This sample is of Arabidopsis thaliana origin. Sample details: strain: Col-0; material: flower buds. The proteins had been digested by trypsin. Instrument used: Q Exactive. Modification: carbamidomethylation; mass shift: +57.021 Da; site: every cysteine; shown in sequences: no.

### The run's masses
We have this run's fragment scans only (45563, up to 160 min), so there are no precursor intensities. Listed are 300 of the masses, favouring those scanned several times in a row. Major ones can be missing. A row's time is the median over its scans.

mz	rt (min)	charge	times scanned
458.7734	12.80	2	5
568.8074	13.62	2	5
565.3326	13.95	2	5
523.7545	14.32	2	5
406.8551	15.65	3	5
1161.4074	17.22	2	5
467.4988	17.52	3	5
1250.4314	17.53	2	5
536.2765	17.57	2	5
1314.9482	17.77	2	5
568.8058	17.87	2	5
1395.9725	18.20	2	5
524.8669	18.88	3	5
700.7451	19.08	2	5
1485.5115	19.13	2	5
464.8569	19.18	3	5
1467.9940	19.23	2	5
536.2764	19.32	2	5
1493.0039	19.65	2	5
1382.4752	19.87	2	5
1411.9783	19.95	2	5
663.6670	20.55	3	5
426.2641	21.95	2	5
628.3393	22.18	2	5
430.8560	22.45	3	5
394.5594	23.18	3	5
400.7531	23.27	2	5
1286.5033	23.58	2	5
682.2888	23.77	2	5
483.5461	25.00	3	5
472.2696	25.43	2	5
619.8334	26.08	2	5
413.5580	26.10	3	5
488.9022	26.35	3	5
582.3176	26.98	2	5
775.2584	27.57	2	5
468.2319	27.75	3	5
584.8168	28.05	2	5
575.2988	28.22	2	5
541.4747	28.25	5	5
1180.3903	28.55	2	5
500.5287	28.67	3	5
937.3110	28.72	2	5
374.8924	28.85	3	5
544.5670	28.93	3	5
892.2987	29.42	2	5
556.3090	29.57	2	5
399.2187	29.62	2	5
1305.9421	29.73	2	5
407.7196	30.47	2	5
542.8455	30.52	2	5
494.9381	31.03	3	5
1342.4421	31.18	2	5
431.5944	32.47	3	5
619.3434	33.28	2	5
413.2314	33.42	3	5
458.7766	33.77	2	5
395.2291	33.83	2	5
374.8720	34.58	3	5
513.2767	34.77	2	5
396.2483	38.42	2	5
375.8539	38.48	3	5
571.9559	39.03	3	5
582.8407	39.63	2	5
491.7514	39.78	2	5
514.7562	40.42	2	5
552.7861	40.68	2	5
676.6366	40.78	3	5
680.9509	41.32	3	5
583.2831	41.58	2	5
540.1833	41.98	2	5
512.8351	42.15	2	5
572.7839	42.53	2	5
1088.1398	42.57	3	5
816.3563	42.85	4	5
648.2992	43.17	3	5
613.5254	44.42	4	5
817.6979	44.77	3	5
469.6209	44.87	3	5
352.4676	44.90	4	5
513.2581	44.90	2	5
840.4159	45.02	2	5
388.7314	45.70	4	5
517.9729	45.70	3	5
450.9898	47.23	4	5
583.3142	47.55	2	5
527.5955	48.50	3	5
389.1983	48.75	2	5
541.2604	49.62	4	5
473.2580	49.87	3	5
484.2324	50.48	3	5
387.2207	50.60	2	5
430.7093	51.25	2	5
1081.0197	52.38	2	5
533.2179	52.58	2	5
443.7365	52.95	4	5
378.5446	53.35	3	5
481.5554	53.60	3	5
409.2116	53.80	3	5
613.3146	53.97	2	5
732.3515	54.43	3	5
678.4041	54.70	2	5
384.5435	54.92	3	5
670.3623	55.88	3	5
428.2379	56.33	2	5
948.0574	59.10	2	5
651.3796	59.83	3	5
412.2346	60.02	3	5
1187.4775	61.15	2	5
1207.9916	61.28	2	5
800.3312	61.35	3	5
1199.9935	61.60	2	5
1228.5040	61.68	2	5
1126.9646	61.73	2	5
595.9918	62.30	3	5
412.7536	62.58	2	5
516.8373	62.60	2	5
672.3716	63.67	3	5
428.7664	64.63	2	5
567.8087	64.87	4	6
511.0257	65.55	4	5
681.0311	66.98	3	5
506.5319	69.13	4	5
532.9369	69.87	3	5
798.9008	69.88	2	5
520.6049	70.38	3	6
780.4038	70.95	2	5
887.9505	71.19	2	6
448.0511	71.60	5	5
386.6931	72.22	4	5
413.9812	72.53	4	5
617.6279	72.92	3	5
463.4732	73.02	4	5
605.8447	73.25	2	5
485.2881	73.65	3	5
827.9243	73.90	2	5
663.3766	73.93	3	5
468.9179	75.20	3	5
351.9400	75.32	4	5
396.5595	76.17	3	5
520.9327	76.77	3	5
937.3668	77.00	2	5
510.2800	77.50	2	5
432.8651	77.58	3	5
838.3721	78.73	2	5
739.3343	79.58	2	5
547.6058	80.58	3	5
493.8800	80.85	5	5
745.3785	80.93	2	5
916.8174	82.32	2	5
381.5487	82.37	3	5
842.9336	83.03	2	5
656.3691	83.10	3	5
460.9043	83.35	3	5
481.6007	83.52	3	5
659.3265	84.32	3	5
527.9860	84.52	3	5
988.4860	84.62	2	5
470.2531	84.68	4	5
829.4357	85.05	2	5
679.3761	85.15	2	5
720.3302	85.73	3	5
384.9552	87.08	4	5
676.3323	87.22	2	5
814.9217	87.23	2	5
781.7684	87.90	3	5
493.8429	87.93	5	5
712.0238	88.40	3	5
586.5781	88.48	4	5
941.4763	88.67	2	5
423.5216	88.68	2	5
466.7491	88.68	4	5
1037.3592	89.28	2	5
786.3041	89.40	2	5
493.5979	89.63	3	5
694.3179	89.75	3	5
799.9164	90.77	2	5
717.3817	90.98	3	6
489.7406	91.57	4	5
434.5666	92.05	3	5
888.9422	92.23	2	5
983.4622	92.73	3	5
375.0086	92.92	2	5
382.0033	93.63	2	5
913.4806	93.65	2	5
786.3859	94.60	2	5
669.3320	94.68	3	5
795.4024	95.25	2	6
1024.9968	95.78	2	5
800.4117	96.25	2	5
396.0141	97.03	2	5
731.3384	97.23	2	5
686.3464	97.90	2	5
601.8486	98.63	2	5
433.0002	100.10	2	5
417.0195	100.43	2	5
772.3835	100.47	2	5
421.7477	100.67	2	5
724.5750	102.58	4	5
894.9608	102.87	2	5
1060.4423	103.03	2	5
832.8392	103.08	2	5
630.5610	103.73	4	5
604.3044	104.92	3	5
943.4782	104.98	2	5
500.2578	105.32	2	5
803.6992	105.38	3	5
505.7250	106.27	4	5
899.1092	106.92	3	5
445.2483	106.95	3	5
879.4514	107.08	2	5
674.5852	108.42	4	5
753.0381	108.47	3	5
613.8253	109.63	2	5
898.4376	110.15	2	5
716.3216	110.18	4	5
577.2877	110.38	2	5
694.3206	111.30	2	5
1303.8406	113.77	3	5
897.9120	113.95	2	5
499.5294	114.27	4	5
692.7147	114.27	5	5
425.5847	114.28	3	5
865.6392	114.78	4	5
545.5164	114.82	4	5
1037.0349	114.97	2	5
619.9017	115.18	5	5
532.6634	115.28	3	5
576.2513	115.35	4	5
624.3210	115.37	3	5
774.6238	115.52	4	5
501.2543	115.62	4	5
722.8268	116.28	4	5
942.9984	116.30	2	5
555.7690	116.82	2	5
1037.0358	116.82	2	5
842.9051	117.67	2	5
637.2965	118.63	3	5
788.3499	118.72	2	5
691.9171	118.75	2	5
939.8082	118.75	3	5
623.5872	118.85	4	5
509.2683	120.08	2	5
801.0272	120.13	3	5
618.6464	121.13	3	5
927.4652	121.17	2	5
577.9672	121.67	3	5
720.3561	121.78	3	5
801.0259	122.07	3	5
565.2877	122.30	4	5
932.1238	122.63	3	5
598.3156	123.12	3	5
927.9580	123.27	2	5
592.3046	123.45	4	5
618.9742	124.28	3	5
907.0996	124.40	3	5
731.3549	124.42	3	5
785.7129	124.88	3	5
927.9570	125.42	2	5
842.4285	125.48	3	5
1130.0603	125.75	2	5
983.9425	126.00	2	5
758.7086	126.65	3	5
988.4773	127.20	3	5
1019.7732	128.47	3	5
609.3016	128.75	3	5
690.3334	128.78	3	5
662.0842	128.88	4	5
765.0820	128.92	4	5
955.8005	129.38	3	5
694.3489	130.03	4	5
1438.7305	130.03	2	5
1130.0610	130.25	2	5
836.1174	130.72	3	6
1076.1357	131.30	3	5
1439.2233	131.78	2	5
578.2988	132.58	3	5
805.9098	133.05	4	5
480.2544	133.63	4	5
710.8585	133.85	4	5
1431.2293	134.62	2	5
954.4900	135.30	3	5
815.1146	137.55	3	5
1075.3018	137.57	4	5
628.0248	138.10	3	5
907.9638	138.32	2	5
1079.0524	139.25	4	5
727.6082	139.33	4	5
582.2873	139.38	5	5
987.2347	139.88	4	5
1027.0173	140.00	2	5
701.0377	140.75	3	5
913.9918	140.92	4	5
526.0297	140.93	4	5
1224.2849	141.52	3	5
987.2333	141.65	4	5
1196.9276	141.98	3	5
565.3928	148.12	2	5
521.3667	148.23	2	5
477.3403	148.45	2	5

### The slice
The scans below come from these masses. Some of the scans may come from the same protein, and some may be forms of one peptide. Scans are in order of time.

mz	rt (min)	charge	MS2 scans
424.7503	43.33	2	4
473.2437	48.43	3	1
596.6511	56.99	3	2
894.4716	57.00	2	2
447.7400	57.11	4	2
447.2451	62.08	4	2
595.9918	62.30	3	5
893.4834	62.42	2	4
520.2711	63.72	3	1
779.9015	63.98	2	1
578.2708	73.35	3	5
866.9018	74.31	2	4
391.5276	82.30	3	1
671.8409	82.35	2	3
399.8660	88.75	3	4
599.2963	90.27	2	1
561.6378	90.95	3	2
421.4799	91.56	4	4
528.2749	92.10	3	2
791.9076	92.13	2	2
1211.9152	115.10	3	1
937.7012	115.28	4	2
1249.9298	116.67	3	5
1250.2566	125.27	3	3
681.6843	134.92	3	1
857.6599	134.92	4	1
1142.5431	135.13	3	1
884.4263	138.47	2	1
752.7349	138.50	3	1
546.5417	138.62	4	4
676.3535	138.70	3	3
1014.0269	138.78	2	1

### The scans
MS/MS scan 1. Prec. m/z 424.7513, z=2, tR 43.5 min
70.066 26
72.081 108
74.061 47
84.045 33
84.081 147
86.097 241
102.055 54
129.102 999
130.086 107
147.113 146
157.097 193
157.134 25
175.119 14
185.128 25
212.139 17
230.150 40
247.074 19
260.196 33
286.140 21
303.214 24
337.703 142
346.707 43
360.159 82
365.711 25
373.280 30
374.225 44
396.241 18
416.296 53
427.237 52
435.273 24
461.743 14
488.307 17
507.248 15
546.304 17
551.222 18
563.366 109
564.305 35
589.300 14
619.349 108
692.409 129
Matched peaks:
147.113: y1
260.196: y2
373.280: y3
488.307: y4
619.349: y5
374.225: y6²⁺
230.150: b2
589.300: b5
129.102: y1-H2O
130.086: y1-NH3
365.711: y6-NH3²⁺
212.139: b2-H2O
74.061: a1
360.159: internal MDL
84.081: imm K-NH3
86.097: imm L/I
Proposed sequence: TKMDLIK 0.99
From: NAD(P)H-quinone oxidoreductase subunit U, chloroplastic (ndhU, Q84VQ4)

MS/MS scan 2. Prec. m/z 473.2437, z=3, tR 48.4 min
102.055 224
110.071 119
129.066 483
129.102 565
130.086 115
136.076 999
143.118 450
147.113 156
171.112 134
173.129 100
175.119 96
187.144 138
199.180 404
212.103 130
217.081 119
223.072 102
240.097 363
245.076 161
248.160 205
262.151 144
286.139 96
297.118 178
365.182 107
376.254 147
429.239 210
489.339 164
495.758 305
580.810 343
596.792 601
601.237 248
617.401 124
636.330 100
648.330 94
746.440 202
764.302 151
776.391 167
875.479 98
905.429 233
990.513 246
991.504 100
Matched peaks:
147.113: y1
248.160: y2
376.254: y3
489.339: y4
617.401: y5
746.440: y6
875.479: y7
990.513: y8
495.758: y8²⁺
580.810: y10²⁺
129.102: y1-H2O
130.086: y1-NH3
429.239: y7-H2O²⁺
636.330: y11-NH3²⁺
240.097: b2-H2O
297.118: b3-H2O
102.055: a1
286.139: internal GLD
Proposed sequence: EQGLDEEQLKTK 0.99
From: NAD(P)H-quinone oxidoreductase subunit U, chloroplastic (ndhU, Q84VQ4)

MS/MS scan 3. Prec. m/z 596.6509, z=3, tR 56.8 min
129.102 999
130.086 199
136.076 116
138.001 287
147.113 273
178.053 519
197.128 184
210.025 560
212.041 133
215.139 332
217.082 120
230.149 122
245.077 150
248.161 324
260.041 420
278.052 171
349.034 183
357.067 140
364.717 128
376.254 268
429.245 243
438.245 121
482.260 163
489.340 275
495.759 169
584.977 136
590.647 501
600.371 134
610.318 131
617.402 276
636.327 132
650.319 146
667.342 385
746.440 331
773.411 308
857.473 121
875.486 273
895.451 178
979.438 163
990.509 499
Relative to scan 2, this peptide measures about 370.22 Da heavier. Shared peaks include scan 2's y2, y3, y4, y5, y6, y7, y8 and y8²⁺.
Matched peaks:
147.113: y1
248.161: y2
376.254: y3
489.340: y4
617.402: y5
746.440: y6
875.486: y7
438.245: y7²⁺
990.509: y8
495.759: y8²⁺
773.411: y13²⁺
129.102: y1-H2O
130.086: y1-NH3
230.149: y2-H2O
600.371: y5-NH3
364.717: y6-H2O²⁺
857.473: y7-H2O
429.245: y7-H2O²⁺
636.327: y11-NH3²⁺
482.260: b4-H2O
610.318: b5-H2O
667.342: b6-H2O
895.451: b8-H2O
215.139: a2
590.647: precursor-H2O³⁺
217.082: internal DE-CO
245.077: internal DE
Proposed sequence: ELKEQGLDEEQLKTK 0.99
From: NAD(P)H-quinone oxidoreductase subunit U, chloroplastic (ndhU, Q84VQ4)

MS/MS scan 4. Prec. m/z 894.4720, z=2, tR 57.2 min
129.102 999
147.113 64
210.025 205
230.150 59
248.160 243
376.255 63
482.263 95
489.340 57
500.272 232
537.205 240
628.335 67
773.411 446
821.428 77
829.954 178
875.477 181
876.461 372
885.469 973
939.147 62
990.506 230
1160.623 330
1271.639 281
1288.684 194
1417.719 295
Same neutral mass as scan 3, in a different charge state and at about the same time. Recurring here: that scan's y1, y2, y3, y4, y7, y8 and y13²⁺.
Matched peaks:
147.113: y1
248.160: y2
376.255: y3
489.340: y4
875.477: y7
990.506: y8
1160.623: y10
1288.684: y11
1417.719: y12
773.411: y13²⁺
829.954: y14²⁺
500.272: b4
628.335: b5
821.428: b14²⁺
129.102: y1-H2O
230.150: y2-H2O
1271.639: y11-NH3
482.263: b4-H2O
885.469: precursor-H2O²⁺
Proposed sequence: ELKEQGLDEEQLKTK 0.99
From: NAD(P)H-quinone oxidoreductase subunit U, chloroplastic (ndhU, Q84VQ4)

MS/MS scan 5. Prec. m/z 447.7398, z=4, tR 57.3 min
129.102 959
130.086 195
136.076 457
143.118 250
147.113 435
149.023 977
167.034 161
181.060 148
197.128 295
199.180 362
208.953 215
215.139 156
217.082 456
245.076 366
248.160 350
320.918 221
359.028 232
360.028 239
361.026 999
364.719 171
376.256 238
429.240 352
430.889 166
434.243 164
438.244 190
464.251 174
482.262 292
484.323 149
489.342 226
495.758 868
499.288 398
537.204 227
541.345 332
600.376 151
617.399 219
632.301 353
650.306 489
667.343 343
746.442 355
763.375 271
The same neutral mass as scan 4, at another charge and at about the same time. Recurring here: that scan's y1, y2, y3 and y4.
Matched peaks:
147.113: y1
248.160: y2
376.256: y3
489.342: y4
617.399: y5
746.442: y6
438.244: y7²⁺
495.758: y8²⁺
650.306: b11²⁺
129.102: y1-H2O
130.086: y1-NH3
600.376: y5-NH3
364.719: y6-H2O²⁺
429.240: y7-H2O²⁺
482.262: b4-H2O
667.343: b6-H2O
215.139: a2
499.288: internal LKEQ
Proposed sequence: ELKEQGLDEEQLKTK 0.99
From: NAD(P)H-quinone oxidoreductase subunit U, chloroplastic (ndhU, Q84VQ4)

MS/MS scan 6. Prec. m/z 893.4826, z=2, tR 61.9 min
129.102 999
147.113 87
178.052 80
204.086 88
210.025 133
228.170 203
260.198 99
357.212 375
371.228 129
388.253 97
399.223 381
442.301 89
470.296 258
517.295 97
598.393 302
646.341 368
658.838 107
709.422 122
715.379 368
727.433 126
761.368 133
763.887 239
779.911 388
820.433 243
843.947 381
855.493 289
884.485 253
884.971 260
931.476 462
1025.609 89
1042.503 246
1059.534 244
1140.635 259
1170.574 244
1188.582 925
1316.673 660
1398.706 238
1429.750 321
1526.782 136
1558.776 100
Matched peaks:
147.113: y1
260.198: y2
388.253: y3
517.295: y4
646.341: y5
761.368: y6
931.476: y8
1059.534: y9
1188.582: y10
1316.673: y11
658.838: y11²⁺
1429.750: y12
715.379: y12²⁺
1558.776: y13
779.911: y13²⁺
843.947: y14²⁺
228.170: b2
357.212: b3
470.296: b4
598.393: b5
727.433: b6
855.493: b7
1025.609: b9
1140.635: b10
1398.706: b12
1526.782: b13
763.887: b13²⁺
820.433: b14²⁺
129.102: y1-H2O
371.228: y3-NH3
1042.503: y9-NH3
1170.574: y10-H2O
709.422: b6-H2O
442.301: a4
884.485: precursor-H2O²⁺
884.971: precursor-NH3²⁺
Proposed sequence: VKELKEQGLDEEQLK 0.99
From: NAD(P)H-quinone oxidoreductase subunit U, chloroplastic (ndhU, Q84VQ4)

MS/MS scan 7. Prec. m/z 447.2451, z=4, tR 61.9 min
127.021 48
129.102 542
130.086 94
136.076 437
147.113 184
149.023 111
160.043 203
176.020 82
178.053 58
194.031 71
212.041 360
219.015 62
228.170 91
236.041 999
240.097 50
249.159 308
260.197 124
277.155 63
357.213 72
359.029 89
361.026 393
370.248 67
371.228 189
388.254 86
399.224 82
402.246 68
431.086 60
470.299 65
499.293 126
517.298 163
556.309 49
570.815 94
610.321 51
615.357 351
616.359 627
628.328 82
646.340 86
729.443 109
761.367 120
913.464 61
Same neutral mass as scan 6, at another charge and at about the same time. The peaks in common include scan 6's b3, b4, y1, y2, y3, y4, y5 and y6.
Matched peaks:
147.113: y1
260.197: y2
388.254: y3
517.298: y4
646.340: y5
761.367: y6
228.170: b2
357.213: b3
470.299: b4
570.815: b10²⁺
129.102: y1-H2O
130.086: y1-NH3
371.228: y3-NH3
628.328: y5-H2O
913.464: y8-H2O
Proposed sequence: VKELKEQGLDEEQLK 0.99
From: NAD(P)H-quinone oxidoreductase subunit U, chloroplastic (ndhU, Q84VQ4)

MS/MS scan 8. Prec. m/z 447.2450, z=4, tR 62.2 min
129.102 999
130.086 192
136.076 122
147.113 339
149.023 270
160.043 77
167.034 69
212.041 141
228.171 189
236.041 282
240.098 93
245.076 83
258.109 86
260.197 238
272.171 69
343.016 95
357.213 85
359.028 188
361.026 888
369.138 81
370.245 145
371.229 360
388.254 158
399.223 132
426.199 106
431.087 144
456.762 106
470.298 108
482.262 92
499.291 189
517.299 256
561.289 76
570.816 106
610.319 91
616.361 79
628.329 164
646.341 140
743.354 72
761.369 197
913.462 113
The same neutral mass as scan 6, at another charge and at about the same time. Shared peaks include that scan's b3, b4, y1, y2, y3, y4, y5 and y6.
Matched peaks:
147.113: y1
260.197: y2
388.254: y3
517.299: y4
646.341: y5
761.369: y6
228.171: b2
357.213: b3
470.298: b4
456.762: b8²⁺
570.816: b10²⁺
129.102: y1-H2O
130.086: y1-NH3
370.245: y3-H2O
371.229: y3-NH3
499.291: y4-H2O
628.329: y5-H2O
743.354: y6-H2O
913.462: y8-H2O
240.098: internal EQ-H2O
245.076: internal DE
258.109: internal EQ
Proposed sequence: VKELKEQGLDEEQLK 0.99
From: NAD(P)H-quinone oxidoreductase subunit U, chloroplastic (ndhU, Q84VQ4)

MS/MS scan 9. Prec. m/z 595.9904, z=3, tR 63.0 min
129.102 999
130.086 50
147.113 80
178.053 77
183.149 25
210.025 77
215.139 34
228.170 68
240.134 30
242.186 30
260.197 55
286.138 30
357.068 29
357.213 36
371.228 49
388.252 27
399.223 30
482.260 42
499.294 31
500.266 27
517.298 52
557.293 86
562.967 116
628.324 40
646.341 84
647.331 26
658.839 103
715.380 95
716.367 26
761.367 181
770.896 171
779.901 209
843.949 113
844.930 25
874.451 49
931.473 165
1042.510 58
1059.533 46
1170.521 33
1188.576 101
Same neutral mass as scan 6, in a different charge state. Shared peaks include that scan's y6, y8, y9, y10, y11²⁺, y12²⁺, y13²⁺ and y14²⁺.
Matched peaks:
147.113: y1
260.197: y2
388.252: y3
517.298: y4
646.341: y5
761.367: y6
874.451: y7
931.473: y8
1059.533: y9
1188.576: y10
658.839: y11²⁺
715.380: y12²⁺
779.901: y13²⁺
843.949: y14²⁺
562.967: y14³⁺
228.170: b2
357.213: b3
129.102: y1-H2O
130.086: y1-NH3
242.186: y2-H2O
371.228: y3-NH3
628.324: y5-H2O
1042.510: y9-NH3
770.896: y13-H2O²⁺
286.138: internal GLD
Proposed sequence: VKELKEQGLDEEQLK 0.99
From: NAD(P)H-quinone oxidoreductase subunit U, chloroplastic (ndhU, Q84VQ4)

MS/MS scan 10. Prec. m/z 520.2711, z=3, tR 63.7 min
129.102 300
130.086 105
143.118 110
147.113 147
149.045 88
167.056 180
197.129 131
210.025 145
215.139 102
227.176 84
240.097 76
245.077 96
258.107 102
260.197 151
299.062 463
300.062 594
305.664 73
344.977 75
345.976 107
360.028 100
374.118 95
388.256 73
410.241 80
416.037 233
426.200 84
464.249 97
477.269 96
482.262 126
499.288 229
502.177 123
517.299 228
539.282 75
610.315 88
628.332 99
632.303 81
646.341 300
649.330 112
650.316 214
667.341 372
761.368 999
Against scan 9, this peptide measures about 227.16 Da lighter. Recurring here: that scan's y1, y2, y3, y4, y5 and y6.
Matched peaks:
147.113: y1
260.197: y2
388.256: y3
517.299: y4
646.341: y5
761.368: y6
628.332: b5
129.102: y1-H2O
130.086: y1-NH3
499.288: y4-H2O
482.262: b4-H2O
610.315: b5-H2O
305.664: b5-H2O²⁺
667.341: b6-H2O
215.139: a2
240.097: internal EQ-H2O
245.077: internal DE
258.107: internal EQ
374.118: internal DEE
502.177: internal DEEQ
Proposed sequence: ELKEQGLDEEQLK 0.99
From: NAD(P)H-quinone oxidoreductase subunit U, chloroplastic (ndhU, Q84VQ4)

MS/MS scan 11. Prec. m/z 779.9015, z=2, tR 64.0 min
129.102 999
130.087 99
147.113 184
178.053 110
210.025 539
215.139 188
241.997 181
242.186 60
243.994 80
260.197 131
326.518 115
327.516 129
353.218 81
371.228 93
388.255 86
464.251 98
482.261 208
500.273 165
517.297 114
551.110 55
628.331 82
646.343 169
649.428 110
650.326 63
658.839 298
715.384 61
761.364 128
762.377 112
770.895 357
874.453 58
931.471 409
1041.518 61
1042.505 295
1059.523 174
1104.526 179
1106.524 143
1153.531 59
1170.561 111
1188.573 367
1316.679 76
The same neutral mass as scan 10, in a different charge state and at about the same time. Shared peaks include scan 10's b5, y1, y2, y3, y4, y5 and y6.
Matched peaks:
147.113: y1
260.197: y2
388.255: y3
517.297: y4
646.343: y5
761.364: y6
874.453: y7
931.471: y8
1059.523: y9
1188.573: y10
1316.679: y11
658.839: y11²⁺
715.384: y12²⁺
371.228: b3
500.273: b4
628.331: b5
1042.505: b9
129.102: y1-H2O
130.087: y1-NH3
242.186: y2-H2O
1041.518: y9-H2O
1170.561: y10-H2O
650.326: y11-NH3²⁺
353.218: b3-H2O
482.261: b4-H2O
1153.531: b10-H2O
215.139: a2
770.895: precursor-H2O²⁺
Proposed sequence: ELKEQGLDEEQLK 0.99
From: NAD(P)H-quinone oxidoreductase subunit U, chloroplastic (ndhU, Q84VQ4)

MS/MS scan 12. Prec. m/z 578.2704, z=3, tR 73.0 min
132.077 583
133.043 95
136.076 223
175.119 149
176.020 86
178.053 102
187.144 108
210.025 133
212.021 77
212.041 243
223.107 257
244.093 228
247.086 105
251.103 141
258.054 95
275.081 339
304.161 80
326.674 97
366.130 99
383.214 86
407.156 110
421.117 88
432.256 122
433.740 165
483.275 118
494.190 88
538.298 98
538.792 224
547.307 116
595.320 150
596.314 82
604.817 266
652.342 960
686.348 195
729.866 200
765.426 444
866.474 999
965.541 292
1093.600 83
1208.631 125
Matched peaks:
175.119: y1
304.161: y2
432.256: y3
595.320: y4
652.342: y5
326.674: y5²⁺
765.426: y6
383.214: y6²⁺
866.474: y7
433.740: y7²⁺
965.541: y8
483.275: y8²⁺
1093.600: y9
547.307: y9²⁺
1208.631: y10
604.817: y10²⁺
686.348: y11²⁺
729.866: y12²⁺
275.081: b2
538.298: y9-H2O²⁺
538.792: y9-NH3²⁺
258.054: b2-NH3
247.086: a2
223.107: internal SY-CO
244.093: internal DQ
251.103: internal SY
366.130: internal SYD
407.156: internal YDQ
494.190: internal SYDQ
133.043: imm C(cam)
136.076: imm Y
Proposed sequence: NCSYDQVTIGYKER 0.99
From: NAD(P)H-quinone oxidoreductase subunit U, chloroplastic (ndhU, Q84VQ4)

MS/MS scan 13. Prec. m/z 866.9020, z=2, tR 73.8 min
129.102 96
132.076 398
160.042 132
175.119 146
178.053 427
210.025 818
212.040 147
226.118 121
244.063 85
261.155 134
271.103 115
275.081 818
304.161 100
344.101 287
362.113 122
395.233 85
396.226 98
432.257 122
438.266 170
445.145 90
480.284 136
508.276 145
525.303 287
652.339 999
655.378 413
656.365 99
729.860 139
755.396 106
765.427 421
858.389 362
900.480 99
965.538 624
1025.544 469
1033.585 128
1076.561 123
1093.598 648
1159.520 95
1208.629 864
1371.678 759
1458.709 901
Same neutral mass as scan 12, at another charge. Shared peaks include that scan's y2, y3, y5, y6, y8, y9, y10 and y12²⁺.
Matched peaks:
175.119: y1
304.161: y2
432.257: y3
652.339: y5
765.427: y6
965.538: y8
1093.598: y9
1208.629: y10
1371.678: y11
1458.709: y12
729.860: y12²⁺
275.081: b2
362.113: b3
1076.561: y9-NH3
344.101: b3-H2O
858.389: precursor-NH3²⁺
Proposed sequence: NCSYDQVTIGYKER 0.99
From: NAD(P)H-quinone oxidoreductase subunit U, chloroplastic (ndhU, Q84VQ4)

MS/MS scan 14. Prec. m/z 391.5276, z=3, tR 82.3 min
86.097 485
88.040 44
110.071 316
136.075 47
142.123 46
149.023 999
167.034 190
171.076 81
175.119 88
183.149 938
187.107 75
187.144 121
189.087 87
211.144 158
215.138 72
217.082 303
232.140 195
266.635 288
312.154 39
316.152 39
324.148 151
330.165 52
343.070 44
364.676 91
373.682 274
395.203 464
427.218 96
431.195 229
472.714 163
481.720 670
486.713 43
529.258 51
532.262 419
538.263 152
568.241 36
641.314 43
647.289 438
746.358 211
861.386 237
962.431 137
Matched peaks:
175.119: y1
232.140: y2
395.203: y3
532.262: y4
266.635: y4²⁺
647.289: y5
324.148: y5²⁺
746.358: y6
373.682: y6²⁺
861.386: y7
431.195: y7²⁺
962.431: y8
481.720: y8²⁺
538.263: y9²⁺
211.144: b2
427.218: b4
641.314: b6
364.676: y6-H2O²⁺
472.714: y8-H2O²⁺
529.258: y9-H2O²⁺
183.149: a2
187.144: internal IT-CO
189.087: internal TD-CO
215.138: internal IT
217.082: internal TD
312.154: internal ITD-H2O
316.152: internal TDV
330.165: internal ITD
86.097: imm L/I
88.040: imm D
110.071: imm H
136.075: imm Y
Proposed sequence: PITDVDHYGR 0.99
From: NAD(P)H-quinone oxidoreductase subunit U, chloroplastic (ndhU, Q84VQ4)

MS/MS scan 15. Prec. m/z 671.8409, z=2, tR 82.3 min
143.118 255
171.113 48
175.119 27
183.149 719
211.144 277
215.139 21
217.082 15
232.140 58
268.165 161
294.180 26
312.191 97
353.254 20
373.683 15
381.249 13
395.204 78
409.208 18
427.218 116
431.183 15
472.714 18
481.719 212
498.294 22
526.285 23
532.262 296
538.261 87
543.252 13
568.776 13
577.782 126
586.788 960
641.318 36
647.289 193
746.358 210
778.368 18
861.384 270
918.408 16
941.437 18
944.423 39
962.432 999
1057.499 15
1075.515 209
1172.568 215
Compared with scan 14, the neutral mass is about 170.11 Da heavier. Shared peaks include that scan's y4, y5, y6, y6²⁺, y7, y8, y8²⁺ and y9²⁺. Moved by the same mass: that scan's b2 to 381.249 (b4 here).
Matched peaks:
175.119: y1
232.140: y2
395.204: y3
532.262: y4
647.289: y5
746.358: y6
373.683: y6²⁺
861.384: y7
962.432: y8
481.719: y8²⁺
1075.515: y9
538.261: y9²⁺
1172.568: y10
586.788: y10²⁺
171.113: b2
268.165: b3
381.249: b4
944.423: y8-H2O
472.714: y8-H2O²⁺
1057.499: y9-H2O
577.782: y10-H2O²⁺
143.118: a2
353.254: a4
183.149: internal LP-CO
211.144: internal LP
215.139: internal IT
217.082: internal TD
294.180: internal PIT-H2O
312.191: internal PIT
427.218: internal PITD
526.285: internal PITDV
641.318: internal PITDVD
Proposed sequence: GLPITDVDHYGR 0.99
From: NAD(P)H-quinone oxidoreductase subunit U, chloroplastic (ndhU, Q84VQ4)

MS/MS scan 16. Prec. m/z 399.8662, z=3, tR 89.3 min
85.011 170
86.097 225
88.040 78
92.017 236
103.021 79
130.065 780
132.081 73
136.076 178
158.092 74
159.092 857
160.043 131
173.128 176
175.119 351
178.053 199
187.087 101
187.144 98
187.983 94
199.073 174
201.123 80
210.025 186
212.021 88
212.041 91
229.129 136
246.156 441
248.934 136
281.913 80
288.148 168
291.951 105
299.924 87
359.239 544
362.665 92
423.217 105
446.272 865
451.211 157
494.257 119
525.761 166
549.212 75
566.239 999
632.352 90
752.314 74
Matched peaks:
175.119: y1
246.156: y2
359.239: y3
446.272: y4
632.352: y5
288.148: b2
451.211: b3
566.239: b4
752.314: b5
158.092: y1-NH3
229.129: y2-NH3
549.212: b4-NH3
423.217: a3
173.128: internal SL-CO
201.123: internal SL
86.097: imm L/I
88.040: imm D
136.076: imm Y
159.092: imm W
Proposed sequence: RMYDWSLAR 0.99
From: NAD(P)H-quinone oxidoreductase subunit U, chloroplastic (ndhU, Q84VQ4)

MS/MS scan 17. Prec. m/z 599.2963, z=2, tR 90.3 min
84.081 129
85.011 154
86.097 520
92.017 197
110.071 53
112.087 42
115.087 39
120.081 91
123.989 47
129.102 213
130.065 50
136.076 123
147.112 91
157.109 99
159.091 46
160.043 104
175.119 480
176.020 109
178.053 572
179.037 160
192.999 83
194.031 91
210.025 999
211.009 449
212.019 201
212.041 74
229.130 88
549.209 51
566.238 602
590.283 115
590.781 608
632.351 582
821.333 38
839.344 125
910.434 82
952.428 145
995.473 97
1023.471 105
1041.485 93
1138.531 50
Same neutral mass as scan 16, at another charge. Shared peaks include scan 16's b4, y1 and y5.
Matched peaks:
175.119: y1
632.351: y5
910.434: y7
1041.485: y8
566.238: b4
839.344: b6
952.428: b7
1023.471: b8
157.109: y1-H2O
229.130: y2-NH3
549.209: b4-NH3
821.333: b6-H2O
995.473: a8
590.283: precursor-H2O²⁺
590.781: precursor-NH3²⁺
86.097: imm L/I
112.087: imm R-NH3
136.076: imm Y
159.091: imm W
Proposed sequence: RMYDWSLAR 0.99
From: NAD(P)H-quinone oxidoreductase subunit U, chloroplastic (ndhU, Q84VQ4)

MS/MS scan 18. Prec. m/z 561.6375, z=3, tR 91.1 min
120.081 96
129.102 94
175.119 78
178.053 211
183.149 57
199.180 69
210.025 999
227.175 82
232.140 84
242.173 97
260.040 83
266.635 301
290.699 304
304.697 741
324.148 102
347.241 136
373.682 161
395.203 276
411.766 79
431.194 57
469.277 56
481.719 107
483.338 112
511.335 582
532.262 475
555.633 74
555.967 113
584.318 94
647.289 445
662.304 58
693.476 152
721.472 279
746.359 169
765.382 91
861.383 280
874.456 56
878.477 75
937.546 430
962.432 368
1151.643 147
Relative to scan 15, the neutral mass is about 340.22 Da heavier. Shared peaks include that scan's y3, y4, y5, y6, y6²⁺, y7, y8 and y8²⁺. Shifted by that mass: scan 15's b2 to 511.335 (b5 here), b4 to 721.472 (b7 here).
Matched peaks:
175.119: y1
232.140: y2
395.203: y3
532.262: y4
266.635: y4²⁺
647.289: y5
324.148: y5²⁺
746.359: y6
373.682: y6²⁺
861.383: y7
431.194: y7²⁺
962.432: y8
481.719: y8²⁺
511.335: b5
304.697: b6²⁺
721.472: b7
411.766: b8²⁺
937.546: b9
469.277: b9²⁺
1151.643: b11
483.338: a5
693.476: a7
555.633: precursor-H2O³⁺
555.967: precursor-H2O³⁺ M+1
Proposed sequence: ALRGLPITDVDHYGR 0.99
From: NAD(P)H-quinone oxidoreductase subunit U, chloroplastic (ndhU, Q84VQ4)

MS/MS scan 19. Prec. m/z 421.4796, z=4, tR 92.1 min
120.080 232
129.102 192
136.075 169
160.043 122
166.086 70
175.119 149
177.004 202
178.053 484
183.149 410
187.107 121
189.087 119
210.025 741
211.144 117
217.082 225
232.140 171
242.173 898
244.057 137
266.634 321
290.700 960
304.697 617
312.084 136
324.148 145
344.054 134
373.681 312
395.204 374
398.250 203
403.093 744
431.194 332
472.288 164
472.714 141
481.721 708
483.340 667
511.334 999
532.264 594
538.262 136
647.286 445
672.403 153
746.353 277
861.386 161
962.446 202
The same neutral mass as scan 18, at another charge. The peaks in common include that scan's y4²⁺, y5, y5²⁺, y6, y6²⁺, y7, y7²⁺ and y8²⁺.
Matched peaks:
175.119: y1
232.140: y2
395.204: y3
532.264: y4
266.634: y4²⁺
647.286: y5
324.148: y5²⁺
746.353: y6
373.681: y6²⁺
861.386: y7
431.194: y7²⁺
481.721: y8²⁺
538.262: y9²⁺
398.250: b4
511.334: b5
304.697: b6²⁺
472.714: y8-H2O²⁺
483.340: a5
183.149: internal LP-CO
189.087: internal TD-CO
211.144: internal LP
217.082: internal TD
136.075: imm Y
Proposed sequence: ALRGLPITDVDHYGR 0.99
From: NAD(P)H-quinone oxidoreductase subunit U, chloroplastic (ndhU, Q84VQ4)

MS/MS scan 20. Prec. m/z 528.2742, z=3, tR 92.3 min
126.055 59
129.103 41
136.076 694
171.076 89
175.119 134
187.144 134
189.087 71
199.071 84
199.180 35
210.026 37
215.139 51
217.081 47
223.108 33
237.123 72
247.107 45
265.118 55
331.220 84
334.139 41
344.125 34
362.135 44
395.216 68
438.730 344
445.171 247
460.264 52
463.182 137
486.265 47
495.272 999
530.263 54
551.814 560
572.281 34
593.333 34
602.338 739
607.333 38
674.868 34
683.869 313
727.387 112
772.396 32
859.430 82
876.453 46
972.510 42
Matched peaks:
175.119: y1
331.220: y2
460.264: y3
395.216: y6²⁺
876.453: y7
438.730: y7²⁺
495.272: y8²⁺
551.814: y9²⁺
602.338: y10²⁺
683.869: y11²⁺
727.387: y12²⁺
217.081: b2
572.281: y4-NH3
772.396: y6-NH3
859.430: y7-NH3
972.510: y8-NH3
486.265: y8-H2O²⁺
593.333: y10-H2O²⁺
674.868: y11-H2O²⁺
199.071: b2-H2O
362.135: b3-H2O
463.182: b4-H2O
189.087: a2
187.144: internal TI-CO
215.139: internal TI
237.123: internal YT-CO
247.107: internal YT-H2O
265.118: internal YT
136.076: imm Y
Proposed sequence: ESYTILSTVEERR 0.99
From: NAD(P)H-quinone oxidoreductase subunit U, chloroplastic (ndhU, Q84VQ4)

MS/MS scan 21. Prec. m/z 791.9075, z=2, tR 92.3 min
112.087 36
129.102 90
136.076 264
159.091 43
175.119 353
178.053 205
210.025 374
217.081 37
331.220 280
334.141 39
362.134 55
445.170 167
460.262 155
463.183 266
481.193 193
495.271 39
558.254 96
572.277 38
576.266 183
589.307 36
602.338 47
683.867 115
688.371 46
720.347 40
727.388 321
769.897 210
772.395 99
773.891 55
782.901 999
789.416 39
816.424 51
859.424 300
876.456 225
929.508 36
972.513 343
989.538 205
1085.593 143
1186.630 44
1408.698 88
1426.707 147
The same neutral mass as scan 20, in a different charge state and at about the same time. The peaks in common include scan 20's y1, y2, y3, y7, y8²⁺, y10²⁺, y11²⁺ and y12²⁺.
Matched peaks:
175.119: y1
331.220: y2
460.262: y3
589.307: y4
688.371: y5
789.416: y6
876.456: y7
989.538: y8
495.271: y8²⁺
602.338: y10²⁺
683.867: y11²⁺
727.388: y12²⁺
217.081: b2
481.193: b4
1408.698: b12
572.277: y4-NH3
772.395: y6-NH3
859.424: y7-NH3
972.513: y8-NH3
1085.593: y9-NH3
1186.630: y10-NH3
362.134: b3-H2O
463.183: b4-H2O
576.266: b5-H2O
782.901: precursor-H2O²⁺
112.087: imm R-NH3
136.076: imm Y
Proposed sequence: ESYTILSTVEERR 0.99
From: NAD(P)H-quinone oxidoreductase subunit U, chloroplastic (ndhU, Q84VQ4)

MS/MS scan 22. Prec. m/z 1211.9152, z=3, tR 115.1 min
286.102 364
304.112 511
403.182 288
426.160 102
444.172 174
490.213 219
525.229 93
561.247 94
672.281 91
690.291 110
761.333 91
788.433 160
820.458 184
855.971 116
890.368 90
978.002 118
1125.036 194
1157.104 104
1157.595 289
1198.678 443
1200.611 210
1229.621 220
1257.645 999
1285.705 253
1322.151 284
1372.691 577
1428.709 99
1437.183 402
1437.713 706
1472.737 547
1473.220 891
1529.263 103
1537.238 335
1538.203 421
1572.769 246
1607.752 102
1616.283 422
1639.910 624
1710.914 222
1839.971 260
Matched peaks:
788.433: y7
1198.678: y11
1285.705: y12
1639.910: y15
820.458: y15²⁺
1710.914: y16
855.971: y16²⁺
1839.971: y17
978.002: y18²⁺
1157.104: y22²⁺
1200.611: y23²⁺
1257.645: y25²⁺
1322.151: y26²⁺
1372.691: y27²⁺
1437.183: y28²⁺
1472.737: y29²⁺
1537.238: y30²⁺
1572.769: y31²⁺
304.112: b3
403.182: b4
490.213: b5
561.247: b6
690.291: b7
761.333: b8
890.368: b9
1616.283: b33²⁺
1428.709: y28-NH3²⁺
286.102: b3-H2O
672.281: b7-H2O
1607.752: b33-NH3²⁺
Proposed sequence: SSEVSAEAETEGGSSTAVDEAPKESPSLISALNVER 0.99
From: NAD(P)H-quinone oxidoreductase subunit U, chloroplastic (ndhU, Q84VQ4)

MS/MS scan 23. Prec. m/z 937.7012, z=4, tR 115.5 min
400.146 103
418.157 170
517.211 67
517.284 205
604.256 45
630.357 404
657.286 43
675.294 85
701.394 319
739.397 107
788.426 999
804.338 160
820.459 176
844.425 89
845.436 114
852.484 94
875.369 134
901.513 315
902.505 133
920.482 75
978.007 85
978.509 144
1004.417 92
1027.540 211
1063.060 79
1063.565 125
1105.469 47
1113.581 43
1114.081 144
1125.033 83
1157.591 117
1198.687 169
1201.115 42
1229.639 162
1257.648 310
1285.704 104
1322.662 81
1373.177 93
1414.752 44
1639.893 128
Relative to scan 22, the neutral mass is about 114.05 Da heavier. Recurring here: that scan's y7, y11, y12, y15, y15²⁺, y18²⁺ and y25²⁺. Moved by the same mass: scan 22's b3 to 418.157 (b4 here), b5 to 604.256 (b6 here), b6 to 675.294 (b7 here), b7 to 804.338 (b8 here), b8 to 875.369 (b9 here).
Matched peaks:
630.357: y5
701.394: y6
788.426: y7
901.513: y8
1198.687: y11
1285.704: y12
1414.752: y13
1639.893: y15
820.459: y15²⁺
978.007: y18²⁺
1027.540: y19²⁺
1063.060: y20²⁺
1113.581: y21²⁺
1257.648: y25²⁺
418.157: b4
604.256: b6
675.294: b7
804.338: b8
875.369: b9
1004.417: b10
1105.469: b11
400.146: b4-H2O
657.286: b7-H2O
978.509: y18²⁺ M+1
1063.565: y20²⁺ M+1
Proposed sequence: NSSEVSAEAETEGGSSTAVDEAPKESPSLISALNVER 0.99
From: NAD(P)H-quinone oxidoreductase subunit U, chloroplastic (ndhU, Q84VQ4)

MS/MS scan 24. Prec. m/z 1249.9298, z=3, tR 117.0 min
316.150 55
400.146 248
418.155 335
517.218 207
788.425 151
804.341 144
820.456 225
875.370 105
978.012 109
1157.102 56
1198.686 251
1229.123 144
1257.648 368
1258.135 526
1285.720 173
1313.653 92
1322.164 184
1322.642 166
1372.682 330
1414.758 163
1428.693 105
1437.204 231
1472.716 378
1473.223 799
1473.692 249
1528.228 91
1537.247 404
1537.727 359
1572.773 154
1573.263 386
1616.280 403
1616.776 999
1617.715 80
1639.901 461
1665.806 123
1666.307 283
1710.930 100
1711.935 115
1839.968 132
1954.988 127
The same neutral mass as scan 23, in a different charge state, but 2 min later. Shared peaks include that scan's y7, y11, y12, y13, y15, y15²⁺, y18²⁺ and y25²⁺.
Matched peaks:
788.425: y7
1198.686: y11
1285.720: y12
1414.758: y13
1639.901: y15
820.456: y15²⁺
1710.930: y16
1839.968: y17
1954.988: y18
978.012: y18²⁺
1157.102: y22²⁺
1229.123: y24²⁺
1257.648: y25²⁺
1322.164: y26²⁺
1372.682: y27²⁺
1437.204: y28²⁺
1472.716: y29²⁺
1537.247: y30²⁺
1572.773: y31²⁺
1665.806: y33²⁺
418.155: b4
517.218: b5
804.341: b8
875.370: b9
1616.280: b33²⁺
1313.653: y26-NH3²⁺
1428.693: y28-NH3²⁺
1528.228: y30-H2O²⁺
400.146: b4-H2O
316.150: internal SEV
1473.223: y29²⁺ M+1
1573.263: y31²⁺ M+1
1616.776: b33²⁺ M+1
1666.307: y33²⁺ M+1
1711.935: y16 M+1
Proposed sequence: NSSEVSAEAETEGGSSTAVDEAPKESPSLISALNVER 0.99
From: NAD(P)H-quinone oxidoreductase subunit U, chloroplastic (ndhU, Q84VQ4)

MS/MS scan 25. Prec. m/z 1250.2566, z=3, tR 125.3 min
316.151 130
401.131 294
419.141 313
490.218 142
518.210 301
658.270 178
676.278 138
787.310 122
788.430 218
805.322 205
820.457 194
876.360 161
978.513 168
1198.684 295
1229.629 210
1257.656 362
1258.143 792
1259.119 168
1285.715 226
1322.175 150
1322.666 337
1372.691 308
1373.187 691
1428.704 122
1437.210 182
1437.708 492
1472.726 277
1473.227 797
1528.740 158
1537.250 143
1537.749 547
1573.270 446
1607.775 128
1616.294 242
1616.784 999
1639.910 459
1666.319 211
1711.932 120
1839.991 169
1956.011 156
Against scan 23, the neutral mass is about 0.97 Da heavier. The peaks in common include scan 23's y7, y11, y12, y15, y15²⁺ and y25²⁺. Moved by the same mass: that scan's b7 to 676.278, b8 to 805.322, b9 to 876.360.
Matched peaks:
788.430: y7
1198.684: y11
1285.715: y12
1639.910: y15
820.457: y15²⁺
1839.991: y17
1257.656: y25²⁺
1322.175: y26²⁺
1372.691: y27²⁺
1437.210: y28²⁺
1472.726: y29²⁺
1537.250: y30²⁺
1616.294: y32²⁺
419.141: b4
518.210: b5
676.278: b7
805.322: b8
876.360: b9
1428.704: y28-NH3²⁺
1528.740: y30-NH3²⁺
1607.775: y32-NH3²⁺
401.131: b4-H2O
658.270: b7-H2O
787.310: b8-H2O
490.218: a5
316.151: internal SEV
1322.666: y26²⁺ M+1
1373.187: y27²⁺ M+1
1437.708: y28²⁺ M+1
1473.227: y29²⁺ M+1
Proposed sequence: N[Deamidated]SSEVSAEAETEGGSSTAVDEAPKESPSLISALNVER 0.85
From: NAD(P)H-quinone oxidoreductase subunit U, chloroplastic (ndhU, Q84VQ4)

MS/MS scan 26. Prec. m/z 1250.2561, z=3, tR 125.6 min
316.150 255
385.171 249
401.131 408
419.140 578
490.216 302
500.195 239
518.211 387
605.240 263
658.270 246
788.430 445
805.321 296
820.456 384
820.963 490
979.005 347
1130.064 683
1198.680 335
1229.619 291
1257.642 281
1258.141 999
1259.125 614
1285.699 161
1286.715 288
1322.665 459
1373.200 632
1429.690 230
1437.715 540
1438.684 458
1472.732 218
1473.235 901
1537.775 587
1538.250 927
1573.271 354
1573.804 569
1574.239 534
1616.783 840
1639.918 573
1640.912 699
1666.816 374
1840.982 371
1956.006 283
Matched peaks: no ion series assigned
Proposed sequence: no confident match

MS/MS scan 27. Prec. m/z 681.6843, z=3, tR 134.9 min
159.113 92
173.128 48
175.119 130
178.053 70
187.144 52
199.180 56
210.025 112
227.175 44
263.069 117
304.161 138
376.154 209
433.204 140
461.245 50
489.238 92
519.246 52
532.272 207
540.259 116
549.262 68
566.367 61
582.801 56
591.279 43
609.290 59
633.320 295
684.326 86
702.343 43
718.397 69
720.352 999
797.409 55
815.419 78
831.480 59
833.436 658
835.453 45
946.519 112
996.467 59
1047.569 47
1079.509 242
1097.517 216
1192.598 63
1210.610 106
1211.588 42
Matched peaks:
175.119: y1
304.161: y2
433.204: y3
532.272: y4
633.320: y5
720.352: y6
833.436: y7
946.519: y8
1047.569: y9
263.069: b2
376.154: b3
489.238: b4
996.467: b8
1097.517: b9
549.262: b9²⁺
1210.610: b10
702.343: y6-H2O
815.419: y7-H2O
1079.509: b9-H2O
540.259: b9-H2O²⁺
1192.598: b10-H2O
797.409: b14-NH3²⁺
461.245: a4
199.180: internal LI-CO
227.175: internal LI
Proposed sequence: M[Oxidation]DLIKESYTILSTVEER 0.99
From: NAD(P)H-quinone oxidoreductase subunit U, chloroplastic (ndhU, Q84VQ4)

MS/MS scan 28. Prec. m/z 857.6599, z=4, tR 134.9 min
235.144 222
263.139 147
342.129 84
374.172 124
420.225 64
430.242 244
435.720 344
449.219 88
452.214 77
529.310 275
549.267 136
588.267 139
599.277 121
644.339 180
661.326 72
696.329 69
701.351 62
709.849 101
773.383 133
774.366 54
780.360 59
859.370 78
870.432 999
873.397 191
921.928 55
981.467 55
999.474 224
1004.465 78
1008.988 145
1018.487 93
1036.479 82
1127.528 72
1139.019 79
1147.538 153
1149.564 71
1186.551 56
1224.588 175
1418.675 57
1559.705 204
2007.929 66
Matched peaks:
430.242: y4
529.310: y5
644.339: y6
773.383: y7
870.432: y8
435.720: y8²⁺
999.474: y9
1127.528: y10
1224.588: y11
661.326: y12²⁺
709.849: y13²⁺
774.366: y14²⁺
1008.988: y18²⁺
1139.019: y20²⁺
263.139: b2
449.219: b3
1036.479: b8
1149.564: b9
2007.929: b16
1004.465: b16²⁺
981.467: y9-H2O
1186.551: y21-H2O²⁺
235.144: a2
342.129: internal PED
374.172: internal PFE
420.225: internal PPPQ
452.214: internal PPQE
549.267: internal PPPQE
588.267: internal PFEVD
599.277: internal PSREE
696.329: internal PSREEP
701.351: internal PFEVDI
Proposed sequence: YVWPFEVDIMEPSREEPPPQEPEDVGPTR isolated at M+2 0.99
From: NAD(P)H-quinone oxidoreductase subunit U, chloroplastic (ndhU, Q84VQ4)

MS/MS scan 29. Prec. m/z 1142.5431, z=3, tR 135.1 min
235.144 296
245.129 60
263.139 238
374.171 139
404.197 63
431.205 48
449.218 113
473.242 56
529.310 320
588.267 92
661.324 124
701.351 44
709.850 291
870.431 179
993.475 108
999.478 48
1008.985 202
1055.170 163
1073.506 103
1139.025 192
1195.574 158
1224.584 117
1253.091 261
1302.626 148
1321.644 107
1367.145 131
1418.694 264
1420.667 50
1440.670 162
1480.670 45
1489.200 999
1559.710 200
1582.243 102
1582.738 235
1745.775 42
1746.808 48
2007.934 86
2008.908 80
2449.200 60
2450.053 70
Matched peaks:
529.310: y5
870.431: y8
999.478: y9
1224.584: y11
1321.644: y12
661.324: y12²⁺
1418.694: y13
709.850: y13²⁺
1008.985: y18²⁺
1073.506: y19²⁺
1139.025: y20²⁺
1195.574: y21²⁺
1253.091: y22²⁺
1302.626: y23²⁺
1367.145: y24²⁺
1440.670: y25²⁺
1489.200: y26²⁺
1582.243: y27²⁺
263.139: b2
449.218: b3
2007.934: b16
1480.670: y26-NH3²⁺
245.129: b2-H2O
431.205: b3-H2O
235.144: a2
374.171: internal PFE
473.242: internal PFEV
588.267: internal PFEVD
701.351: internal PFEVDI
1582.738: y27²⁺ M+1
Proposed sequence: YVWPFEVDIMEPSREEPPPQEPEDVGPTR 0.99
From: NAD(P)H-quinone oxidoreductase subunit U, chloroplastic (ndhU, Q84VQ4)

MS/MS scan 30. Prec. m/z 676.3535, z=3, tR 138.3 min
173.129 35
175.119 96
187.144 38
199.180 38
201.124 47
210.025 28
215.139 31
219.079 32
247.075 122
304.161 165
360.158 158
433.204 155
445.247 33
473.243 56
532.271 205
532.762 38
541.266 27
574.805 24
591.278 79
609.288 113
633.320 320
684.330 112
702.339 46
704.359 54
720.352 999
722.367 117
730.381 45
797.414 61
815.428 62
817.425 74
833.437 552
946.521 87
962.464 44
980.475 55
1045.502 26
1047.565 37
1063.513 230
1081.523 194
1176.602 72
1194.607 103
Compared with scan 27, the neutral mass is about 15.99 Da lighter. The peaks in common include that scan's y2, y3, y4, y5, y6, y7, y8 and y9. Moved by the same mass: that scan's b2 to 247.075, b3 to 360.158, b4 to 473.243, b8 to 980.475, b9 to 1081.523.
Matched peaks:
175.119: y1
304.161: y2
433.204: y3
532.271: y4
633.320: y5
720.352: y6
833.437: y7
946.521: y8
1047.565: y9
247.075: b2
360.158: b3
473.243: b4
730.381: b6
980.475: b8
1081.523: b9
541.266: b9²⁺
1194.607: b10
702.339: y6-H2O
815.428: y7-H2O
962.464: b8-H2O
1063.513: b9-H2O
1176.602: b10-H2O
219.079: a2
445.247: a4
173.129: internal LS-CO
187.144: internal TI-CO
201.124: internal LS
215.139: internal TI
Proposed sequence: MDLIKESYTILSTVEER 0.99
From: NAD(P)H-quinone oxidoreductase subunit U, chloroplastic (ndhU, Q84VQ4)

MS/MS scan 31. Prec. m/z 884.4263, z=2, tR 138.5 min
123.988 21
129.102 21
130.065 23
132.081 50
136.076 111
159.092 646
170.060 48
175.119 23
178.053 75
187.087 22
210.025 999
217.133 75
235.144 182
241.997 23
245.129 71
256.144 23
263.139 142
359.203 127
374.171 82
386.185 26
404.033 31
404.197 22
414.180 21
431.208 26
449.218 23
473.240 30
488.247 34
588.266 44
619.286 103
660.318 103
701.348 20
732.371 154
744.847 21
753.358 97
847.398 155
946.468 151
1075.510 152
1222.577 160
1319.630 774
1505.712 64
Against scan 29, the neutral mass is about 1657.77 Da lighter. The peaks in common include that scan's b2 and b3. Moved by the same mass, divided by the ion's charge: that scan's y26²⁺ to 660.318 (y11²⁺ here), y27²⁺ to 753.358 (y12²⁺ here).
Matched peaks:
175.119: y1
359.203: y3
488.247: y4
619.286: y5
732.371: y6
847.398: y7
946.468: y8
1075.510: y9
1222.577: y10
1319.630: y11
660.318: y11²⁺
1505.712: y12
753.358: y12²⁺
263.139: b2
449.218: b3
744.847: y12-NH3²⁺
245.129: b2-H2O
431.208: b3-H2O
235.144: a2
374.171: internal PFE
473.240: internal PFEV
588.266: internal PFEVD
701.348: internal PFEVDI
136.076: imm Y
159.092: imm W
Proposed sequence: YVWPFEVDIMEPSR 0.99
From: NAD(P)H-quinone oxidoreductase subunit U, chloroplastic (ndhU, Q84VQ4)

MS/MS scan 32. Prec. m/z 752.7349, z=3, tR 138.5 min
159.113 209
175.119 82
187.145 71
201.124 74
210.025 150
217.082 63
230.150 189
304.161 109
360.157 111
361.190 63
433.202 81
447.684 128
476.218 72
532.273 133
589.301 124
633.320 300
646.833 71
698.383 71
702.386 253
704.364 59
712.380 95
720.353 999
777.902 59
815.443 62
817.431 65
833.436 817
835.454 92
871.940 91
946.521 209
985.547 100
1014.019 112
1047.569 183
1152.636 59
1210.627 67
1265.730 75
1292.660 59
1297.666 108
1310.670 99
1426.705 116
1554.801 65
Compared with scan 30, this peptide measures about 229.14 Da heavier. The peaks in common include that scan's y2, y3, y4, y5, y6, y7, y8 and y9. Shifted by that mass: that scan's b2 to 476.218 (b4 here), b3 to 589.301 (b5 here), b4 to 702.386 (b6 here), b9 to 1310.670 (b11 here).
Matched peaks:
175.119: y1
304.161: y2
433.202: y3
532.273: y4
633.320: y5
720.353: y6
833.436: y7
946.521: y8
1047.569: y9
1210.627: y10
1297.666: y11
1426.705: y12
1554.801: y13
777.902: y13²⁺
1014.019: y17²⁺
230.150: b2
361.190: b3
476.218: b4
589.301: b5
702.386: b6
1310.670: b11
712.380: b12²⁺
1292.660: b11-H2O
646.833: b11-H2O²⁺
201.124: internal LS
217.082: internal ES
360.157: internal MDL
Proposed sequence: TKMDLIKESYTILSTVEER 0.99
From: NAD(P)H-quinone oxidoreductase subunit U, chloroplastic (ndhU, Q84VQ4)

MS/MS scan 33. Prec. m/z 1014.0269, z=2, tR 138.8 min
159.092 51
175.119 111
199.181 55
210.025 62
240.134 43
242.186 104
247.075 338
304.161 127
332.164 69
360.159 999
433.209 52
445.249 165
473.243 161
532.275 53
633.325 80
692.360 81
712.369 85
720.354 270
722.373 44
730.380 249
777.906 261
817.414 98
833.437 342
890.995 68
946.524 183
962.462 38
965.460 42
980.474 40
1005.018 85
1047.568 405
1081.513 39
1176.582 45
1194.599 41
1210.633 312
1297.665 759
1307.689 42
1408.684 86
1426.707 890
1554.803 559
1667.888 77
Same neutral mass as scan 30, at another charge and at about the same time. Recurring here: scan 30's y2, y3, y4, y5, y6, y7, y8 and y9.
Matched peaks:
175.119: y1
304.161: y2
433.209: y3
532.275: y4
633.325: y5
720.354: y6
833.437: y7
946.524: y8
1047.568: y9
1210.633: y10
1297.665: y11
1426.707: y12
1554.803: y13
777.906: y13²⁺
1667.888: y14
890.995: y15²⁺
247.075: b2
360.159: b3
473.243: b4
730.380: b6
817.414: b7
980.474: b8
1194.599: b10
1307.689: b11
1408.684: y12-H2O
712.369: b6-H2O
962.462: b8-H2O
332.164: a3
445.249: a4
1005.018: precursor-H2O²⁺
242.186: internal IK
Proposed sequence: MDLIKESYTILSTVEER 0.99
From: NAD(P)H-quinone oxidoreductase subunit U, chloroplastic (ndhU, Q84VQ4)

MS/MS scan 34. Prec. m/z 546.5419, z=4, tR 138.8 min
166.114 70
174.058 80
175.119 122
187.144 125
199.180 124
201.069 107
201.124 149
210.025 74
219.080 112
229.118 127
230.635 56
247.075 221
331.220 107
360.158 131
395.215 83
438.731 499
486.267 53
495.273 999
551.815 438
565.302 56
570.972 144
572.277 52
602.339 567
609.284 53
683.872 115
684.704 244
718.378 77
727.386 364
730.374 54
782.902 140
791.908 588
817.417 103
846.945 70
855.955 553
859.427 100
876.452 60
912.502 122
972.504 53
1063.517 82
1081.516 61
Relative to scan 33, the neutral mass is about 156.10 Da heavier. The peaks in common include scan 33's b2, b3, b6, b7 and y1. Shifted by that mass, divided by the ion's charge: that scan's y6 to 876.452 (y7 here), y13²⁺ to 855.955 (y14²⁺ here).
Matched peaks:
175.119: y1
331.220: y2
166.114: y2²⁺
230.635: y3²⁺
395.215: y6²⁺
876.452: y7
438.731: y7²⁺
495.273: y8²⁺
551.815: y9²⁺
602.339: y10²⁺
683.872: y11²⁺
727.386: y12²⁺
791.908: y13²⁺
855.955: y14²⁺
570.972: y14³⁺
912.502: y15²⁺
684.704: y17³⁺
247.075: b2
360.158: b3
730.374: b6
817.417: b7
1081.516: b9
572.277: y4-NH3
859.427: y7-NH3
972.504: y8-NH3
486.267: y8-H2O²⁺
718.378: y12-H2O²⁺
782.902: y13-H2O²⁺
846.945: y14-H2O²⁺
1063.517: b9-H2O
219.080: a2
201.124: internal LS
229.118: internal DL
Proposed sequence: MDLIKESYTILSTVEERR 0.99
From: NAD(P)H-quinone oxidoreductase subunit U, chloroplastic (ndhU, Q84VQ4)

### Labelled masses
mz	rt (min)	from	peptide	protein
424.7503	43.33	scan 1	TKMDLIK	ndhU
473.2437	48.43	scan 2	EQGLDEEQLKTK	ndhU
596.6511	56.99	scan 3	ELKEQGLDEEQLKTK	ndhU
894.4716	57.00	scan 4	ELKEQGLDEEQLKTK	ndhU
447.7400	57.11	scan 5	ELKEQGLDEEQLKTK	ndhU
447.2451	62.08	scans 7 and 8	VKELKEQGLDEEQLK	ndhU
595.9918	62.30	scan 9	VKELKEQGLDEEQLK	ndhU
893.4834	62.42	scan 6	VKELKEQGLDEEQLK	ndhU
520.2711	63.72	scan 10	ELKEQGLDEEQLK	ndhU
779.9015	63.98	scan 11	ELKEQGLDEEQLK	ndhU
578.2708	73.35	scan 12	NCSYDQVTIGYKER	ndhU
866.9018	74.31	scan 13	NCSYDQVTIGYKER	ndhU
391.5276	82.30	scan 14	PITDVDHYGR	ndhU
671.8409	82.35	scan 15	GLPITDVDHYGR	ndhU
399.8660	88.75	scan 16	RMYDWSLAR	ndhU
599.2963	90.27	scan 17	RMYDWSLAR	ndhU
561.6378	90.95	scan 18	ALRGLPITDVDHYGR	ndhU
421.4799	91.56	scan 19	ALRGLPITDVDHYGR	ndhU
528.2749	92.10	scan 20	ESYTILSTVEERR	ndhU
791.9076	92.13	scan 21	ESYTILSTVEERR	ndhU
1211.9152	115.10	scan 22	SSEVSAEAETEGGSSTAVDEAPKESPSLISALNVER	ndhU
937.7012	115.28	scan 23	NSSEVSAEAETEGGSSTAVDEAPKESPSLISALNVER	ndhU
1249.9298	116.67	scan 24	NSSEVSAEAETEGGSSTAVDEAPKESPSLISALNVER	ndhU
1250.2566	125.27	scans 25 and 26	N[Deamidated]SSEVSAEAETEGGSSTAVDEAPKESPSLISALNVER	ndhU
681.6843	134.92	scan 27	M[Oxidation]DLIKESYTILSTVEER	ndhU
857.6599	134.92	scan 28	YVWPFEVDIMEPSREEPPPQEPEDVGPTR isolated at M+2	ndhU
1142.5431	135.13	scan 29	YVWPFEVDIMEPSREEPPPQEPEDVGPTR	ndhU
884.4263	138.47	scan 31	YVWPFEVDIMEPSR	ndhU
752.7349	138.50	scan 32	TKMDLIKESYTILSTVEER	ndhU
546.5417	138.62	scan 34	MDLIKESYTILSTVEERR	ndhU
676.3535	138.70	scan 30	MDLIKESYTILSTVEER	ndhU
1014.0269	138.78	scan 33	MDLIKESYTILSTVEER	ndhU

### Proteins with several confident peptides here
- Scans 1, 2, 3, 4, 5, 6, 7, 8, 9, 10, 11, 12, 13, 14, 15, 16, 17, 18, 19, 20, 21, 22, 23, 24, 25, 27, 28, 29, 30, 31, 32, 33 and 34: 18 peptides of NAD(P)H-quinone oxidoreductase subunit U, chloroplastic (ndhU, Q84VQ4). These scans cover residues 48-99, 105-161 and 168-196 of its 218 residues.